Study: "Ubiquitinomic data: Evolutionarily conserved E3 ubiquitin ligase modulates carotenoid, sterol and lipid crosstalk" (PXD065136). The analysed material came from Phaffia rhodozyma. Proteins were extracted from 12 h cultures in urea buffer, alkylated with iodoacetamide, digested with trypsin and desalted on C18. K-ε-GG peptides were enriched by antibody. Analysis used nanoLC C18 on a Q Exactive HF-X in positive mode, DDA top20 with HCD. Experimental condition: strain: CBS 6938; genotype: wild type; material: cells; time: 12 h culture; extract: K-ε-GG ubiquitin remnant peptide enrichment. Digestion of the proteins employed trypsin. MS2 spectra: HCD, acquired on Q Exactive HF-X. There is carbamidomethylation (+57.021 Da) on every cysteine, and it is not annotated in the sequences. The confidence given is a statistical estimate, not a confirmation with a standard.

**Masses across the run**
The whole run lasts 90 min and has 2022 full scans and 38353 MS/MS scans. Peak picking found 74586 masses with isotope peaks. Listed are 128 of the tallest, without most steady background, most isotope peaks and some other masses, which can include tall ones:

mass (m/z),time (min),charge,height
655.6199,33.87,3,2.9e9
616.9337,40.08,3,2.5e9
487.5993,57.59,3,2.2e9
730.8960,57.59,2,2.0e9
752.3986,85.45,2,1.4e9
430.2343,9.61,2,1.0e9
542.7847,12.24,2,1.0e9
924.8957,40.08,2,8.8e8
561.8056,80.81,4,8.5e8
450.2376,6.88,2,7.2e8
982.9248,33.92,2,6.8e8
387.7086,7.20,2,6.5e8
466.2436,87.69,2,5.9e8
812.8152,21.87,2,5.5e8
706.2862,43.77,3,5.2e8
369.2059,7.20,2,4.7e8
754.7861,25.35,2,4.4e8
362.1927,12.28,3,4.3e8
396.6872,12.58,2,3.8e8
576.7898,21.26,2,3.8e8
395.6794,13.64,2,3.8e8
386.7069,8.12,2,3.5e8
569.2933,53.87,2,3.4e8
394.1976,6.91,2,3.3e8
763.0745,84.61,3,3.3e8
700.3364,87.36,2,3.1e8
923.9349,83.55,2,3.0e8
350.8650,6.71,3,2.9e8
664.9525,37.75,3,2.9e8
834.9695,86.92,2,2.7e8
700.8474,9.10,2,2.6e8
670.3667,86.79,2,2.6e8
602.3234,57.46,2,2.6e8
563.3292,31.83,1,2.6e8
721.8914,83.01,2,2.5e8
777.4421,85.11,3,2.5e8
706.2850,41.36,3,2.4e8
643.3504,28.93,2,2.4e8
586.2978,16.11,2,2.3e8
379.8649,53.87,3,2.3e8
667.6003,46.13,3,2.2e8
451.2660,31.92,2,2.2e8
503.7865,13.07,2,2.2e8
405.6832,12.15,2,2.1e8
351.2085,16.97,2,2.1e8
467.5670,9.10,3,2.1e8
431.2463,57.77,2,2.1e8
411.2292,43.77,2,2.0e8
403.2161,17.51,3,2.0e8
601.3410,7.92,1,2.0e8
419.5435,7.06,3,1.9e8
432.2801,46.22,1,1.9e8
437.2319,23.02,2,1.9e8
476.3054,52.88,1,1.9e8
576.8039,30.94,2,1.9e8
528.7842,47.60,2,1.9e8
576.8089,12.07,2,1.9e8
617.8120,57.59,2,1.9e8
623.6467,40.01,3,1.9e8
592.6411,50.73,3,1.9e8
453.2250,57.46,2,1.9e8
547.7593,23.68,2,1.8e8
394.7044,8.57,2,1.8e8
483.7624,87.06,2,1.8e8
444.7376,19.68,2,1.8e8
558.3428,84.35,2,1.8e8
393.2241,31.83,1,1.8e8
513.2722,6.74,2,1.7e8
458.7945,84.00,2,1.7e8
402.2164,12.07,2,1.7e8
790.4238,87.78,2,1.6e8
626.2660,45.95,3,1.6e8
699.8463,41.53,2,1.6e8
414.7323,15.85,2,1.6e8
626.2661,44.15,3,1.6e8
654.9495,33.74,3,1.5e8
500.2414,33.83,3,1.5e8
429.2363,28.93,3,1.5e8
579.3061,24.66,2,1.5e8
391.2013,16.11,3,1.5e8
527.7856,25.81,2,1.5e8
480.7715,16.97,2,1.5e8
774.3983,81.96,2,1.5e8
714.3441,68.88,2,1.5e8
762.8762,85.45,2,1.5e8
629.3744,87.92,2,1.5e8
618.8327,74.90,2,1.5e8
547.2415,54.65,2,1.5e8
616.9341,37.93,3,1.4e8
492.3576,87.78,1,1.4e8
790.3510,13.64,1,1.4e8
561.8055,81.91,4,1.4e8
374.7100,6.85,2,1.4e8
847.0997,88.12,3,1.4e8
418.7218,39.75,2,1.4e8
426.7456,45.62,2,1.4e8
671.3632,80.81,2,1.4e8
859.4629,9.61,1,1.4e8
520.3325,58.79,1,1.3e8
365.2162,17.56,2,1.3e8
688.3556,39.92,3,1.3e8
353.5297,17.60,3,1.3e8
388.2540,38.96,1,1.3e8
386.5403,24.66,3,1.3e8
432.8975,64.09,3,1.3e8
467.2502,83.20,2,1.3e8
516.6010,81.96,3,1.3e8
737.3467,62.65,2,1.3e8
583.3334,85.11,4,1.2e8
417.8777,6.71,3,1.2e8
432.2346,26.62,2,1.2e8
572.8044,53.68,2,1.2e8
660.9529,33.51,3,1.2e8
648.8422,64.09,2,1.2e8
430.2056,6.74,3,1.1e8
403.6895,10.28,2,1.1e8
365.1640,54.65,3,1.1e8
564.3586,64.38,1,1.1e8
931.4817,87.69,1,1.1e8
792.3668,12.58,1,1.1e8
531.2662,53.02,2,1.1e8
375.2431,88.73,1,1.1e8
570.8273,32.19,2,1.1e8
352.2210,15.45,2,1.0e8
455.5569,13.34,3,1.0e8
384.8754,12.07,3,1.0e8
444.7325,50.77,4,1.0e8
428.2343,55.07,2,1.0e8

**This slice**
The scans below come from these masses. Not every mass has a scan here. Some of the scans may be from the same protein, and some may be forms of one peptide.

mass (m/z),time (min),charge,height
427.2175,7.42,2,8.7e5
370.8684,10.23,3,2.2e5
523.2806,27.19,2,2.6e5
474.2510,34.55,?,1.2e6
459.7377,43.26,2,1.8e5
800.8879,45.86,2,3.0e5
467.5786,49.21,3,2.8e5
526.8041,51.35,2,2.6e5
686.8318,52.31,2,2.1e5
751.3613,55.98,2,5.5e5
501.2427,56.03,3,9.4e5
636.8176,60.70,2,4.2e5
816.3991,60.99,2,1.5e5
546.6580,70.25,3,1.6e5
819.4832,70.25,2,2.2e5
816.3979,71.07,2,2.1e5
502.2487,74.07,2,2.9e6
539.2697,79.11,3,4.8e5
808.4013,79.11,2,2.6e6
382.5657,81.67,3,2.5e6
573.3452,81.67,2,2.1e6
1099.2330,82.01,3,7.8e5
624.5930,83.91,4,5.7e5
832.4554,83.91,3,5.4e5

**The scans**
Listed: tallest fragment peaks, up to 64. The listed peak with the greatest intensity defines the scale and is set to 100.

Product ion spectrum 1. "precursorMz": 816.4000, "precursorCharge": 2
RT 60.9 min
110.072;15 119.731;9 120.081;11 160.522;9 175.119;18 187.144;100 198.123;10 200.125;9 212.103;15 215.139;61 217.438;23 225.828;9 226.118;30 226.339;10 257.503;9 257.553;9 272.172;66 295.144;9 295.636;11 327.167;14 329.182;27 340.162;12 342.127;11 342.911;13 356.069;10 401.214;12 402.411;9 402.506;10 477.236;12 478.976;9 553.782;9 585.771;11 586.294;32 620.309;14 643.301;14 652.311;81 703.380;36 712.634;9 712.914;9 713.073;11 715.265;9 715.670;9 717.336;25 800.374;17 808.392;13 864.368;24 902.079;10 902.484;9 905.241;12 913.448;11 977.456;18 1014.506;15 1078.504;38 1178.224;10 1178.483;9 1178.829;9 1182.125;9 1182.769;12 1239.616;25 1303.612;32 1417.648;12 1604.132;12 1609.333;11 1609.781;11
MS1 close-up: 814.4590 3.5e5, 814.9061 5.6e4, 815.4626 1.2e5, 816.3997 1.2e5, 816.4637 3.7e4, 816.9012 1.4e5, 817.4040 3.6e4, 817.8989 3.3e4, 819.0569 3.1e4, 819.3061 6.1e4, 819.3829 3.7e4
Identified fragments: 175.119 [y1 +R], 272.172 [y2 +P], 401.214 [y3 +E], 586.294 [y5 +GQ], 717.336 [y6 +M], 864.368 [y7 +M(ox)], 977.456 [y8 +L], 1078.504 [y9 +T], 1303.612 [y11 +PQ], 652.311 [y11(2+)], 1417.648 [y12 +N], 215.139 [b2 +TI], 329.182 [b3 +N], 800.374 [y7-CH4SO], 1014.506 [y9-CH4SO], 1239.616 [y11-CH4SO], 620.309 [y11-CH4SO(2+)], 643.301 [y11-H2O(2+)], 187.144 [a2], 198.123 [internal-PQ-CO], 212.103 [internal-NP], 226.118 [internal-PQ], 327.167 [internal-PQT], 340.162 [internal-NPQ]
Putative peptide: TINPQTLM(ox)MGQEPR (confidence 98%)
Protein: Mov34-domain-containing protein (A0A0F7SYE1, Phaffia rhodozyma)

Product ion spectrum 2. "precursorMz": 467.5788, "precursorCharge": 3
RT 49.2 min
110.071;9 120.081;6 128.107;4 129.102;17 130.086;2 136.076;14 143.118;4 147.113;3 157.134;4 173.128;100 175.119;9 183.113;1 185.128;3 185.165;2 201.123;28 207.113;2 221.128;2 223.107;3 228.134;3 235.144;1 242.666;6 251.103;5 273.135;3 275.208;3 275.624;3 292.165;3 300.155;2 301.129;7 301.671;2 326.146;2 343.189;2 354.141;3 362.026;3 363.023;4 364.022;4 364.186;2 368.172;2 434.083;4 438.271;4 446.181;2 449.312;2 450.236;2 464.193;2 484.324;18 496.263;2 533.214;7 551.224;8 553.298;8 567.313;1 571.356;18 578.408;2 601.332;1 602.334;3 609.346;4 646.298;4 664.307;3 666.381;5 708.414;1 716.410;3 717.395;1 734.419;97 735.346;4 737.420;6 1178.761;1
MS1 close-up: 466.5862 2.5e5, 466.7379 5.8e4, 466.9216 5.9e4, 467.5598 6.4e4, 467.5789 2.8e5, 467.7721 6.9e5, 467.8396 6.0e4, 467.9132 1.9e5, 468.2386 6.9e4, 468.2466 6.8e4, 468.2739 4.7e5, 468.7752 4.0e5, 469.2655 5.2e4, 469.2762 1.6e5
Identified fragments: 147.113 [y1 +K], 275.208 [y2 +K], 438.271 [y3 +Y], 553.298 [y4 +D], 666.381 [y5 +I], 737.420 [y6 +A], 301.129 [b2 +HY], 464.193 [b3 +Y], 551.224 [b4 +S], 664.307 [b5 +I], 735.346 [b6 +A], 129.102 [y1-H2O], 130.086 [y1-NH3], 446.181 [b3-H2O], 533.214 [b4-H2O], 646.298 [b5-H2O], 273.135 [a2], 110.071 [imm. H], 136.076 [imm. Y]
Putative peptide: HYYSIAIDYKK (confidence 99%)
Protein: Mov34-domain-containing protein (A0A0F7SYE1, Phaffia rhodozyma)

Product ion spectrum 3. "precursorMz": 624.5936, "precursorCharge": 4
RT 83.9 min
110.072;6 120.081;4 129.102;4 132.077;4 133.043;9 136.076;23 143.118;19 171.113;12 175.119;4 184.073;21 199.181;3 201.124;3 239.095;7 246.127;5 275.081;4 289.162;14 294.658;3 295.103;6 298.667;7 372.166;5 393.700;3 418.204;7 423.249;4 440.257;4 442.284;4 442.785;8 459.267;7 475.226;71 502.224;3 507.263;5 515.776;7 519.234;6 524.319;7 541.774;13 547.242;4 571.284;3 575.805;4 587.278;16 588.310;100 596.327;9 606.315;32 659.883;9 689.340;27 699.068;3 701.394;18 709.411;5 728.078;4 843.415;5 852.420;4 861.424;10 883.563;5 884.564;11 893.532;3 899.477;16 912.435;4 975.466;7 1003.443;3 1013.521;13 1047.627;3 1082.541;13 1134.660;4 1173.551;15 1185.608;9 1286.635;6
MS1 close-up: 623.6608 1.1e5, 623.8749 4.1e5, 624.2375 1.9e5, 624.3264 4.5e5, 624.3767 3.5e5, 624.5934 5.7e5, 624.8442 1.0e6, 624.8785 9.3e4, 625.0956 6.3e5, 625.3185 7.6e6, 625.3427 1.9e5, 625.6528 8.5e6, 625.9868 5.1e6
Identified fragments: 175.119 [y1 +R], 289.162 [y2 +N], 459.267 [y4 +GL], 596.327 [y5 +H], 298.667 [y5(2+)], 709.411 [y6 +I], 893.532 [y8 +AL], 659.883 [y12(2+)], 440.257 [y12(3+)], 699.068 [y19(3+)], 728.078 [y20(3+) +S], 110.072 [imm. H]
Putative peptide: (pyro)-QTTSNIGHLNKPSIQALIHGLNR (confidence 90%)
Protein: Mov34-domain-containing protein (A0A0F7SYE1, Phaffia rhodozyma)
Looks chimeric with: AVYAHFPINCIIGEGGR, 3+, precursor 625.32. Ions: 171.113 [b2], 418.204 [y4], 475.226 [y5], 588.310 [y6], 689.340 [b6], 701.394 [y7], 861.424 [y8], 899.477 [b8], 975.466 [y9], 1013.521 [b9], 1173.551 [b10], 1185.608 [y11], 1286.635 [b11]

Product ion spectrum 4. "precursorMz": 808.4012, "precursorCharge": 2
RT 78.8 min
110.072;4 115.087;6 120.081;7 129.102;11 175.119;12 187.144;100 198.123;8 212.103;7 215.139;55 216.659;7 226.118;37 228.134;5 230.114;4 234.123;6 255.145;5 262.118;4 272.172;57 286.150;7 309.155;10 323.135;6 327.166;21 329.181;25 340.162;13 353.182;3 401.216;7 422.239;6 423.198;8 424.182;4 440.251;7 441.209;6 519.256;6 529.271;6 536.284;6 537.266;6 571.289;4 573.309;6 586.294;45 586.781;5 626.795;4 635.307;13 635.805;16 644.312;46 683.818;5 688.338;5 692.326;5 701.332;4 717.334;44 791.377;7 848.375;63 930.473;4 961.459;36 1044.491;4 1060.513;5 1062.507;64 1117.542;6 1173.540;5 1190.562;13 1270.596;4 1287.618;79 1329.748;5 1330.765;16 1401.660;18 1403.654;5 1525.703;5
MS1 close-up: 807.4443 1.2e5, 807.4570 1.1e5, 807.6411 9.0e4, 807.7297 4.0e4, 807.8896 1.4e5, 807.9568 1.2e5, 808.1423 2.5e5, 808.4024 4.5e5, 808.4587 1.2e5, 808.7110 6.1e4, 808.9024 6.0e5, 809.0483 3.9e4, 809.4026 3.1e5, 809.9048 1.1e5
Compared with scan 1, this peptide measures about 16.00 Da lighter. Recurring here: that scan's b2, b3, y1, y2, y3, y5 and y6. Shifted by that mass, divided by the ion's charge: that scan's y7 to 848.375, y8 to 961.459, y9 to 1062.507, y11 to 1287.618, y11(2+) to 644.312.
Identified fragments: 175.119 [y1 +R], 272.172 [y2 +P], 401.216 [y3 +E], 529.271 [y4 +Q], 586.294 [y5 +G], 717.334 [y6 +M], 848.375 [y7 +M], 961.459 [y8 +L], 1062.507 [y9 +T], 1190.562 [y10 +Q], 1287.618 [y11 +P], 644.312 [y11(2+)], 1401.660 [y12 +N], 701.332 [y12(2+)], 215.139 [b2 +TI], 329.181 [b3 +N], 255.145 [y2-NH3], 1044.491 [y9-H2O], 1173.540 [y10-NH3], 586.781 [y10-H2O(2+)], 1270.596 [y11-NH3], 635.307 [y11-H2O(2+)], 635.805 [y11-NH3(2+)], 692.326 [y12-H2O(2+)], 536.284 [b5-H2O], 537.266 [b5-NH3], 187.144 [a2], 198.123 [internal-PQ-CO], 212.103 [internal-NP], 226.118 [internal-PQ], 228.134 [internal-IN], 230.114 [internal-QT], 309.155 [internal-PQT-H2O], 327.166 [internal-PQT], 340.162 [internal-NPQ], 440.251 [internal-PQTL], 441.209 [internal-NPQT], 571.289 [internal-PQTLM]
Putative peptide: TINPQTLMMGQEPR (confidence 99%)
Protein: Mov34-domain-containing protein (A0A0F7SYE1, Phaffia rhodozyma)

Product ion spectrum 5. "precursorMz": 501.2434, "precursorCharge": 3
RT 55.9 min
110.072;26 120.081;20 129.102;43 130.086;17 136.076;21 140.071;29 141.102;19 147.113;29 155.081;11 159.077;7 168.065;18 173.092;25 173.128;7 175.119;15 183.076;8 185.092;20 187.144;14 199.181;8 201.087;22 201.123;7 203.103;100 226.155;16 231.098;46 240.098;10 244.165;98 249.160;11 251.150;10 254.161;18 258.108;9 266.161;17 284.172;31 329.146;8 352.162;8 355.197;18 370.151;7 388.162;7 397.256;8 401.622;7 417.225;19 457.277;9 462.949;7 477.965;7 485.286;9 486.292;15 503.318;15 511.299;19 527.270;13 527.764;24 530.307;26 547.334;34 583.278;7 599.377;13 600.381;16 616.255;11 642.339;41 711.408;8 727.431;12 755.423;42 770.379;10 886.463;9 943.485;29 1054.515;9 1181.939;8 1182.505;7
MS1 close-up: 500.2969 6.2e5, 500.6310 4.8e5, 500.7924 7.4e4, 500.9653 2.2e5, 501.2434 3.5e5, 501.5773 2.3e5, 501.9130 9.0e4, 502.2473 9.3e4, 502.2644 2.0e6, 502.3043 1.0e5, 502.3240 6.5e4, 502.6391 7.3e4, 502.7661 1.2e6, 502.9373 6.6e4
Identified fragments: 147.113 [y1 +K], 284.172 [y2 +H], 397.256 [y3 +L], 511.299 [y4 +N], 642.339 [y5 +M], 755.423 [y6 +L], 886.463 [y7 +M], 943.485 [y8 +G], 231.098 [b2 +TE], 616.255 [b6], 129.102 [y1-H2O], 130.086 [y1-NH3], 266.161 [y2-H2O], 1054.515 [y9-NH3], 527.764 [y9-NH3(2+)], 203.103 [a2], 329.146 [internal-AEQ], 110.072 [imm. H]
Putative peptide: TEAEQGMLMNLHK (confidence 99%)
Protein: Mov34-domain-containing protein (A0A0F7SYE1, Phaffia rhodozyma)

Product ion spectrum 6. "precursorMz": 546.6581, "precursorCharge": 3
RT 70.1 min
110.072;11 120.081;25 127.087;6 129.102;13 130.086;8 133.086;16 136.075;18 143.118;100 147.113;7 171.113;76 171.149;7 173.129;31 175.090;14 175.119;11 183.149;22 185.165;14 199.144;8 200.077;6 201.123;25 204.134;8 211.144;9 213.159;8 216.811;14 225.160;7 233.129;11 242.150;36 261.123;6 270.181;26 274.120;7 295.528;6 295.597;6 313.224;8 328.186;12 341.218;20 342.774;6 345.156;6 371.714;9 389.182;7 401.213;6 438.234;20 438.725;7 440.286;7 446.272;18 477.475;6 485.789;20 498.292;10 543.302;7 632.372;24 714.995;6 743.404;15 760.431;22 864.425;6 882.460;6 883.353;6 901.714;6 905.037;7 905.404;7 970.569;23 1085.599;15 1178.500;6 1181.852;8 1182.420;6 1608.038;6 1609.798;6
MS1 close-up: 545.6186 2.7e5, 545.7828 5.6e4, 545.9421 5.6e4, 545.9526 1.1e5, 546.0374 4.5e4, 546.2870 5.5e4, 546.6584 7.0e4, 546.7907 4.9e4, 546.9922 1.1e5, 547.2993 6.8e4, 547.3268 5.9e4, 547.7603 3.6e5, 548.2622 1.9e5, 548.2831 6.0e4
Identified fragments: 147.113 [y1 +K], 204.134 [y2 +G], 446.272 [y3 +K(gg)], 632.372 [y5 +SV], 760.431 [y6 +Q], 970.569 [y8 +PI], 485.789 [y8(2+)], 1085.599 [y9 +D], 543.302 [y9(2+)], 171.113 [b2 +AV], 242.150 [b3 +A], 341.218 [b4 +V], 440.286 [b5 +V], 129.102 [y1-H2O], 130.086 [y1-NH3], 743.404 [y6-NH3], 371.714 [y6-H2O(2+)], 143.118 [a2], 313.224 [a4], 171.149 [internal-VV-CO], 183.149 [internal-PI-CO], 185.165 [internal-VI-CO], 199.144 [internal-VV], 211.144 [internal-PI], 213.159 [internal-VI], 270.181 [internal-VAV], 328.186 [internal-VID]
Putative peptide: AVAVVIDPIQSVK(gg)GK (confidence 99%)
Protein: Mov34-domain-containing protein (A0A0F7SYE1, Phaffia rhodozyma)

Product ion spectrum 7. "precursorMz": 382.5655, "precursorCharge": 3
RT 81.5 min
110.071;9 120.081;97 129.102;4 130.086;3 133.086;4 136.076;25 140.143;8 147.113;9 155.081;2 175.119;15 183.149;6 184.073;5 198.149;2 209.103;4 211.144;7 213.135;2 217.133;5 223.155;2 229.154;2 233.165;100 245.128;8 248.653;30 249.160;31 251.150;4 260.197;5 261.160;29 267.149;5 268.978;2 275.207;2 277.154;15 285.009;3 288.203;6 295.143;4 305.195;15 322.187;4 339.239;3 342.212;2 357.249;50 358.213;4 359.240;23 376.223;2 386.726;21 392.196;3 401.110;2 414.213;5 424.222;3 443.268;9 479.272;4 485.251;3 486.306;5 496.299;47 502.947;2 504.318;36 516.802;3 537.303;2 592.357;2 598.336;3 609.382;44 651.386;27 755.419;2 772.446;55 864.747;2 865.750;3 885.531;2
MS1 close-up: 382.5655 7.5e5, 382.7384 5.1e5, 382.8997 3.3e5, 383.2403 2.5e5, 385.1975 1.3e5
Identified fragments: 175.119 [y1 +R], 288.203 [y2 +I], 359.240 [y3 +A], 496.299 [y4 +H], 248.653 [y4(2+)], 609.382 [y5 +L], 305.195 [y5(2+)], 772.446 [y6 +Y], 386.726 [y6(2+)], 885.531 [y7 +I], 443.268 [y7(2+)], 516.802 [y8(2+) +F], 261.160 [b2 +LF], 537.303 [b4 +IY], 342.212 [y3-NH3], 479.272 [y4-NH3], 592.357 [y5-NH3], 755.419 [y6-NH3], 233.165 [a2], 209.103 [internal-HA], 223.155 [internal-LH-CO], 249.160 [internal-IY-CO], 251.150 [internal-LH], 277.154 [internal-IY], 322.187 [internal-LHA], 414.213 [internal-YLH], 424.222 [internal-FIY], 485.251 [internal-YLHA], 110.071 [imm. H], 120.081 [imm. F], 136.076 [imm. Y]
Putative peptide: LFIYLHAIR (confidence 99%)
Protein: RNA pseudouridylate synthases (A0A0F7SXC2, Phaffia rhodozyma)

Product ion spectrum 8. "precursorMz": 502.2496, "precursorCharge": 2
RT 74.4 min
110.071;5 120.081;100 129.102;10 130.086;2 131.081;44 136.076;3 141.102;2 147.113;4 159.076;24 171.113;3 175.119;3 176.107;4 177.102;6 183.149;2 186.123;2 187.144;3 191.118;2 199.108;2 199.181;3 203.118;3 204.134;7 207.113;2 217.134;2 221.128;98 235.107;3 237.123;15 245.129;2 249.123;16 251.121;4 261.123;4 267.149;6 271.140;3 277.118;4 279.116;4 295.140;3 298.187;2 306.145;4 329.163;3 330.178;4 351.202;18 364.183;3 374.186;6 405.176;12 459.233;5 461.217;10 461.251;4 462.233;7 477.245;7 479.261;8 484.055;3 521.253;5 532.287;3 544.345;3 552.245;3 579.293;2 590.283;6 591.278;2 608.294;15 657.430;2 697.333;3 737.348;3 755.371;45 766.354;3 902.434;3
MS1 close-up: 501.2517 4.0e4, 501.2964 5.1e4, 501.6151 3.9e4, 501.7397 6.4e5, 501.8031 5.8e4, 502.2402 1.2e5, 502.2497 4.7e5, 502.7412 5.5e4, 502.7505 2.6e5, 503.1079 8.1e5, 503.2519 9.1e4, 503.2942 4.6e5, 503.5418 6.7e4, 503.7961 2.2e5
Identified fragments: 147.113 [y1 +K], 204.134 [y2 +G], 351.202 [y3 +F], 479.261 [y4 +Q], 755.371 [y6 +FE], 902.434 [y7 +F], 249.123 [b2 +TF], 129.102 [y1-H2O], 130.086 [y1-NH3], 186.123 [y2-H2O], 461.251 [y4-H2O], 462.233 [y4-NH3], 591.278 [y5-NH3], 221.128 [a2], 277.118 [internal-FE], 405.176 [internal-FEQ], 552.245 [internal-FFEQ], 120.081 [imm. F]
Putative peptide: TFFEQFGK (confidence 99%)
Protein: aspartyl aminopeptidase (A0A0F7SKP4, Phaffia rhodozyma)

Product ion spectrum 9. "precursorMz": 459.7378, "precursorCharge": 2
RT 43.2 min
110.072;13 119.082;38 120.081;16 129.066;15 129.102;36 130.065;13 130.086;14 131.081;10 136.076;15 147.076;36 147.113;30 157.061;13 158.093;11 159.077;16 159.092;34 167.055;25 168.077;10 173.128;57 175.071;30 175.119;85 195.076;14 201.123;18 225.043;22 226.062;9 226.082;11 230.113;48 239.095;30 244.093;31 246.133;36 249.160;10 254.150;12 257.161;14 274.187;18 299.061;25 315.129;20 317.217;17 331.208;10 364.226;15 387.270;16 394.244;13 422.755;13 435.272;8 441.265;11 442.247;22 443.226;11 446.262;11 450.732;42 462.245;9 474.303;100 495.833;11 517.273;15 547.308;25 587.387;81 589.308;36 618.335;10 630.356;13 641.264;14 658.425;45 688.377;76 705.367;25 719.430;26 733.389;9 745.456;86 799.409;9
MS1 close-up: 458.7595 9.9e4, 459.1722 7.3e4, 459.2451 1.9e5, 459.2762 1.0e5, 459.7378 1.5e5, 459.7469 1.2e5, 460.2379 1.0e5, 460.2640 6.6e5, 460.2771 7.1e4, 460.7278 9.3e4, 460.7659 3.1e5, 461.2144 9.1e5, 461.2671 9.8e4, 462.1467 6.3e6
Identified fragments: 147.113 [y1 +K], 317.217 [y3 +GL], 446.262 [y4 +E], 547.308 [y5 +T], 733.389 [y6 +W], 129.102 [y1-H2O], 130.086 [y1-NH3], 168.077 [b2-H2O], 641.264 [b6-H2O], 158.093 [a2], 450.732 [prec-H2O(2+)], 159.092 [imm. W]
Putative peptide: QGWTEGLK (confidence 90%)
Protein: Mov34-domain-containing protein (A0A0F7SYE1, Phaffia rhodozyma)
Looks chimeric with: SSSALSIVR, 2+, precursor 460.26. Ions: 175.071 [b2], 175.119 [y1], 274.187 [y2], 387.270 [y3], 474.303 [y4], 587.387 [y5], 658.425 [y6], 745.456 [y7]

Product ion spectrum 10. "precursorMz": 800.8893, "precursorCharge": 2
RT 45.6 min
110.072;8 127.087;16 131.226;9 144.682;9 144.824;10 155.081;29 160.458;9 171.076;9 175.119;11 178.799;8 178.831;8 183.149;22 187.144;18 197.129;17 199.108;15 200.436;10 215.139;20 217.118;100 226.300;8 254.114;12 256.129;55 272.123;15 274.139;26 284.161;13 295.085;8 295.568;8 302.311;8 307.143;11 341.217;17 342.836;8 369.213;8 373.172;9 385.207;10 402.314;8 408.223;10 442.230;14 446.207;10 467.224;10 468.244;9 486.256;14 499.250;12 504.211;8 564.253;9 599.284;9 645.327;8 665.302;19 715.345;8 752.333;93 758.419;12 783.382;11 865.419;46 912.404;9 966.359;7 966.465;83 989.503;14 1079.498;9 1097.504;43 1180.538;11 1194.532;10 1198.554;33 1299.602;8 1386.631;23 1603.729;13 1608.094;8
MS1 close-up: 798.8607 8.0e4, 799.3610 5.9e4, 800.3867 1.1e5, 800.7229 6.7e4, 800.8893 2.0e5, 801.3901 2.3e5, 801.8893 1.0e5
Identified fragments: 175.119 [y1 +R], 564.253 [y4 +CQT], 665.302 [y5 +T], 752.333 [y6 +S], 865.419 [y7 +I], 966.465 [y8 +T], 1097.504 [y9 +M], 1198.554 [y10 +T], 1299.602 [y11 +T], 1386.631 [y12 +S], 215.139 [b2 +LT], 1079.498 [y9-H2O], 1180.538 [y10-H2O], 197.129 [b2-H2O], 284.161 [b3-H2O], 385.207 [b4-H2O], 486.256 [b5-H2O], 187.144 [a2]
Putative peptide: LTSTTMTISTCQTR (confidence 99%)
Protein: Beta-1,6-N-acetylglucosaminyltransferase, contains WSC domain (A0A0F7SSS6, Phaffia rhodozyma)

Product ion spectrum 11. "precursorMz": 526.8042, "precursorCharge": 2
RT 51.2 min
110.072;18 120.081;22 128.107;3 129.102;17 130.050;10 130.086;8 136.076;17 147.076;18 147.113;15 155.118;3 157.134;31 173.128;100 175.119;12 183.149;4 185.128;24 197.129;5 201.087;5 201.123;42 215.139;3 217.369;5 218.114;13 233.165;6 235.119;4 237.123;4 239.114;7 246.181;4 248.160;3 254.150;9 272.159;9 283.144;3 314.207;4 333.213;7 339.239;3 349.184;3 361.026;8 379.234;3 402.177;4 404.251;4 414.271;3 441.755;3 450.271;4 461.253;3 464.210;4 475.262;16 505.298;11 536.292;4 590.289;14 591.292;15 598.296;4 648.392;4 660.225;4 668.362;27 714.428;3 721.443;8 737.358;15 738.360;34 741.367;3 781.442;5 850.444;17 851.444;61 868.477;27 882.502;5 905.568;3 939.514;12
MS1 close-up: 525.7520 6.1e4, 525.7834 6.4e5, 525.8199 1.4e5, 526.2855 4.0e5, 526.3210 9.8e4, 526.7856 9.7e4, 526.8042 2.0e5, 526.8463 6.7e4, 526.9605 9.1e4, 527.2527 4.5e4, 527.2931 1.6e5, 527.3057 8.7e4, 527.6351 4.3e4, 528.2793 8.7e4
Identified fragments: 147.113 [y1 +K], 246.181 [y2 +V], 333.213 [y3 +S], 404.251 [y4 +A], 505.298 [y5 +T], 668.362 [y6 +Y], 781.442 [y7 +L], 868.477 [y8 +S], 939.514 [y9 +A], 185.128 [b2 +LA], 272.159 [b3 +S], 129.102 [y1-H2O], 130.086 [y1-NH3], 851.444 [y8-NH3], 461.253 [y9-H2O(2+)], 254.150 [b3-H2O], 157.134 [a2], 136.076 [imm. Y]
Putative peptide: LASLYTASVK (confidence 99%)
Protein: Mov34-domain-containing protein (A0A0F7SYE1, Phaffia rhodozyma)

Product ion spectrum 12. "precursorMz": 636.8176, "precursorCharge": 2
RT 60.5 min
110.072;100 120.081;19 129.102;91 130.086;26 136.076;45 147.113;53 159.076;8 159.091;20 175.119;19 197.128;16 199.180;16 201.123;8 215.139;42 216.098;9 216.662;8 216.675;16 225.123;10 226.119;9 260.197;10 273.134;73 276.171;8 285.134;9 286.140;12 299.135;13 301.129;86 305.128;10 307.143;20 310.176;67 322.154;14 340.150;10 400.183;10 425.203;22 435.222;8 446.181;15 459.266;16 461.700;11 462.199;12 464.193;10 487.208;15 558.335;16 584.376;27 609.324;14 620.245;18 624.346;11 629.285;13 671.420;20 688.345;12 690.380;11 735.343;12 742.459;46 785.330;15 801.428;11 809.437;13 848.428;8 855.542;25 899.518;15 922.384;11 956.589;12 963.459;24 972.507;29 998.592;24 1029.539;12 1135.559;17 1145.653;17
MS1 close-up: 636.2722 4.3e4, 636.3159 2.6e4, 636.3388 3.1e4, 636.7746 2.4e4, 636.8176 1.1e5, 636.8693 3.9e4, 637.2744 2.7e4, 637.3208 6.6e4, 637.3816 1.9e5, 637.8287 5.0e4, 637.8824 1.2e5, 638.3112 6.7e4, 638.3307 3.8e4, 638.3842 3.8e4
Relative to scan 2, the neutral mass is about 128.09 Da lighter. Recurring here: scan 2's b2, b3, b6 and y1. Moved by the same mass: scan 2's y3 to 310.176 (y2 here), y4 to 425.203 (y3 here), y6 to 609.324 (y5 here).
Identified fragments: 147.113 [y1 +K], 310.176 [y2 +Y], 425.203 [y3 +D], 609.324 [y5 +AI], 809.437 [y7 +SI], 972.507 [y8 +Y], 1135.559 [y9 +Y], 301.129 [b2 +HY], 464.193 [b3 +Y], 735.343 [b6 +SIA], 848.428 [b7 +I], 963.459 [b8 +D], 129.102 [y1-H2O], 130.086 [y1-NH3], 446.181 [b3-H2O], 273.134 [a2], 201.123 [internal-SI], 435.222 [internal-YSIA], 110.072 [imm. H], 136.076 [imm. Y]
Putative peptide: HYYSIAIDYK (confidence 99%)
Protein: Mov34-domain-containing protein (A0A0F7SYE1, Phaffia rhodozyma)
Looks chimeric with: KFVESVPQVLK, 2+, precursor 637.38. Ions: 260.197 [y2], 276.171 [b2], 584.376 [y5], 690.380 [b6], 899.518 [y8], 998.592 [y9], 1145.653 [y10]

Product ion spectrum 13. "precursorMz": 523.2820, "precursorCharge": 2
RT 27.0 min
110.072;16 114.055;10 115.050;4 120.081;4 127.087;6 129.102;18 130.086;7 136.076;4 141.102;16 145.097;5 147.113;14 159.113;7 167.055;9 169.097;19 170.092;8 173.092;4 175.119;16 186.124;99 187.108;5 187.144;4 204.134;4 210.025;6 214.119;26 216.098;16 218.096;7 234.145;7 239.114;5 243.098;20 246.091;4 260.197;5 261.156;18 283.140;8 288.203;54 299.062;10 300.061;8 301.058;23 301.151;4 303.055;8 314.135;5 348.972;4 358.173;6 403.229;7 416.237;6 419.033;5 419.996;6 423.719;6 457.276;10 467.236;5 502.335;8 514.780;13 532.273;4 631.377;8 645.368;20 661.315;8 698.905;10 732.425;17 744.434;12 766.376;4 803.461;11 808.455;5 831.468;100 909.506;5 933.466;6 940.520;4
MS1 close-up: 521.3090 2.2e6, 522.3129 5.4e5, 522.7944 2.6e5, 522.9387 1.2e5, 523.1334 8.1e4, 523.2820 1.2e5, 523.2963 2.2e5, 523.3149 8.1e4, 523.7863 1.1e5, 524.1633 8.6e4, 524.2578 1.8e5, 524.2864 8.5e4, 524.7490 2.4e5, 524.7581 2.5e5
Identified fragments: 147.113 [y1 +K], 260.197 [y2 +I], 502.335 [y3 +K(gg)], 631.377 [y4 +E], 732.425 [y5 +T], 803.461 [y6 +A], 114.055 [b1 +(ac)-A], 243.098 [b2 +E], 314.135 [b3 +A], 129.102 [y1-H2O], 130.086 [y1-NH3]
Putative peptide: (ac)-AEATEK(gg)IK (confidence 90%)
Protein: Preprotein translocase, gamma subunit (A0A0F7SEE3, Phaffia rhodozyma)

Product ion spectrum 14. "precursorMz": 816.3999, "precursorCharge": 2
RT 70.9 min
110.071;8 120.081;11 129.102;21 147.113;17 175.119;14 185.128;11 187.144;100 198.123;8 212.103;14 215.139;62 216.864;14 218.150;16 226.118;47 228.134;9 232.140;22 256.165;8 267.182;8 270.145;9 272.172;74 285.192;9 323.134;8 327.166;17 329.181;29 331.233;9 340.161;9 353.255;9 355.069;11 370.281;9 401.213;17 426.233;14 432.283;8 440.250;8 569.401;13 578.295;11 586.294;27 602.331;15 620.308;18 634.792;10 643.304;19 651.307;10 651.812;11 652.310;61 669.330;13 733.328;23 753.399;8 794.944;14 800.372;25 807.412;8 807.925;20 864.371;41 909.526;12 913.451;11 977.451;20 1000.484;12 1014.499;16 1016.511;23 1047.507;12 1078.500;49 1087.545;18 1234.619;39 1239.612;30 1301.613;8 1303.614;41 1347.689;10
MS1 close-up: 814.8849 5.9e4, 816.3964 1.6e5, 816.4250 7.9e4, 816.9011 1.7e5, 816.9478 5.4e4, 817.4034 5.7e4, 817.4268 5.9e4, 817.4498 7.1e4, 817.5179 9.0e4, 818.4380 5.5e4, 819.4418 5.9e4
Same precursor as scan 1, but 10 min later. A modification may sit on another residue here, which would move the fragments between the two sites. Recurring here: scan 1's y2, y3, y5, y7, y8, y9, y11 and y11(2+).
Identified fragments: 175.119 [y1 +R], 272.172 [y2 +P], 401.213 [y3 +E], 586.294 [y5 +GQ], 733.328 [y6 +M(ox)], 864.371 [y7 +M], 977.451 [y8 +L], 1078.500 [y9 +T], 1303.614 [y11 +PQ], 652.310 [y11(2+)], 215.139 [b2 +TI], 329.181 [b3 +N], 426.233 [b4 +P], 669.330 [y6-CH4SO], 800.372 [y7-CH4SO], 913.451 [y8-CH4SO], 1014.499 [y9-CH4SO], 1239.612 [y11-CH4SO], 620.308 [y11-CH4SO(2+)], 643.304 [y11-H2O(2+)], 187.144 [a2], 198.123 [internal-PQ-CO], 212.103 [internal-NP], 226.118 [internal-PQ], 228.134 [internal-IN], 327.166 [internal-PQT], 340.161 [internal-NPQ], 440.250 [internal-PQTL]
Putative peptide: TINPQTLMM(ox)GQEPR (confidence 98%)
Protein: Mov34-domain-containing protein (A0A0F7SYE1, Phaffia rhodozyma)

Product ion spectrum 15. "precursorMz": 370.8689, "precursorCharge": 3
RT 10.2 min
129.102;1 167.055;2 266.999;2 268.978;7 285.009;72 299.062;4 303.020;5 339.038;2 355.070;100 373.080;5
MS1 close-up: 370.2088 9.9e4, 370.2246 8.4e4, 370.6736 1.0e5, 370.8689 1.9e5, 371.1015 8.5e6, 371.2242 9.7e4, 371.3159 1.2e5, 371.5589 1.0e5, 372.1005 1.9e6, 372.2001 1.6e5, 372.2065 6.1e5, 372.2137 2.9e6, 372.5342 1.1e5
Identified fragments: 129.102 [y1-H2O]
Putative peptide: RHLEEAVEK (confidence 60%)
Protein: Mov34-domain-containing protein (A0A0F7SYE1, Phaffia rhodozyma), if the peptide is right

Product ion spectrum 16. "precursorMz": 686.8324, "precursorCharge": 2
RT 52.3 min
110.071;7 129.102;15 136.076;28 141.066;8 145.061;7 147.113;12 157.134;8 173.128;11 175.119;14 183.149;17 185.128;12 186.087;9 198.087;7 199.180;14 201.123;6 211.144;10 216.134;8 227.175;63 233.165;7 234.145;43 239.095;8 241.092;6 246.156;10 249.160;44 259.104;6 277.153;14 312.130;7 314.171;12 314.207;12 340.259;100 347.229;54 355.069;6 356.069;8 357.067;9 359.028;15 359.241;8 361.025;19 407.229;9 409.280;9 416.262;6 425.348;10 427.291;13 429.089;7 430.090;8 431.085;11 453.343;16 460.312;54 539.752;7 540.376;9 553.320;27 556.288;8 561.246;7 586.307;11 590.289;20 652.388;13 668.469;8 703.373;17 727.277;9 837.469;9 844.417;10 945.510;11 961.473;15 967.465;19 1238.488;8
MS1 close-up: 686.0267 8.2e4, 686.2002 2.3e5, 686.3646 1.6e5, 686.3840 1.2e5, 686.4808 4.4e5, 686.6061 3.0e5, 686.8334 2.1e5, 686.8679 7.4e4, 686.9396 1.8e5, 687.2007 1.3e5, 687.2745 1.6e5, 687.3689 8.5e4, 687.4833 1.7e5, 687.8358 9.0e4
Identified fragments: 147.113 [y1 +K], 407.229 [y3 +PY], 967.465 [y7], 277.153 [b2 +YI], 129.102 [y1-H2O], 539.752 [y8-H2O(2+)], 249.160 [a2], 110.071 [imm. H], 136.076 [imm. Y]
Putative peptide: YIEPYYHPYK (confidence 40%)
Protein: RNA pseudouridylate synthases (A0A0F7SXC2, Phaffia rhodozyma), if the peptide is right

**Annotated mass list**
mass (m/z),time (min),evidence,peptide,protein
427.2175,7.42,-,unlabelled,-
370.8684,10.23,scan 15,RHLEEAVEK (uncertain),"Mov34-domain-containing protein (A0A0F7SYE1), if the peptide is right"
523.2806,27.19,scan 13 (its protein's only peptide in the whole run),(ac)-AEATEK(gg)IK,"Preprotein translocase, gamma subunit (A0A0F7SEE3) (rests on one peptide)"
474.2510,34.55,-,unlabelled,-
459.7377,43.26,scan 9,QGWTEGLK,Mov34-domain-containing protein (A0A0F7SYE1)
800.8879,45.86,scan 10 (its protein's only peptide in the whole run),LTSTTMTISTCQTR,"Beta-1,6-N-acetylglucosaminyltransferase, contains WSC domain (A0A0F7SSS6) (rests on one peptide)"
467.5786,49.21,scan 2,HYYSIAIDYKK,Mov34-domain-containing protein (A0A0F7SYE1)
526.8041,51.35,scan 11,LASLYTASVK,Mov34-domain-containing protein (A0A0F7SYE1)
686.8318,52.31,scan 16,YIEPYYHPYK (only a guess),"RNA pseudouridylate synthases (A0A0F7SXC2), if the peptide is right"
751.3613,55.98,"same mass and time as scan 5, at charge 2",TEAEQGMLMNLHK,Mov34-domain-containing protein (A0A0F7SYE1)
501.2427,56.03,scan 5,TEAEQGMLMNLHK,Mov34-domain-containing protein (A0A0F7SYE1)
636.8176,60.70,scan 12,HYYSIAIDYK,Mov34-domain-containing protein (A0A0F7SYE1)
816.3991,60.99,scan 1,TINPQTLM(ox)MGQEPR,Mov34-domain-containing protein (A0A0F7SYE1)
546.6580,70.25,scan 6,AVAVVIDPIQSVK(gg)GK,Mov34-domain-containing protein (A0A0F7SYE1)
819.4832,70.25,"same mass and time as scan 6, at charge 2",AVAVVIDPIQSVK(gg)GK,Mov34-domain-containing protein (A0A0F7SYE1)
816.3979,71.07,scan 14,TINPQTLMM(ox)GQEPR,Mov34-domain-containing protein (A0A0F7SYE1)
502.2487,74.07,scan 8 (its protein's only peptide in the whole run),TFFEQFGK,aspartyl aminopeptidase (A0A0F7SKP4) (rests on one peptide)
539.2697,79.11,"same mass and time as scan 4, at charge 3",TINPQTLMMGQEPR,Mov34-domain-containing protein (A0A0F7SYE1)
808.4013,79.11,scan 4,TINPQTLMMGQEPR,Mov34-domain-containing protein (A0A0F7SYE1)
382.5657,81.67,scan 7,LFIYLHAIR,RNA pseudouridylate synthases (A0A0F7SXC2)
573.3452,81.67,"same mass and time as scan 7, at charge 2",LFIYLHAIR,RNA pseudouridylate synthases (A0A0F7SXC2)
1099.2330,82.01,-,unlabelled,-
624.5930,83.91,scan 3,(pyro)-QTTSNIGHLNKPSIQALIHGLNR,Mov34-domain-containing protein (A0A0F7SYE1)
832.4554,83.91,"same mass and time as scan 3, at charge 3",(pyro)-QTTSNIGHLNKPSIQALIHGLNR,Mov34-domain-containing protein (A0A0F7SYE1)

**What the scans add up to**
- Scans 1, 2, 3, 4, 5, 6, 9, 11, 12 and 14: 8 peptides of Mov34-domain-containing protein (A0A0F7SYE1, Phaffia rhodozyma). These scans cover residues 141-155, 163-231 and 252-261 of its 309 residues. Scan 15 may belong here too.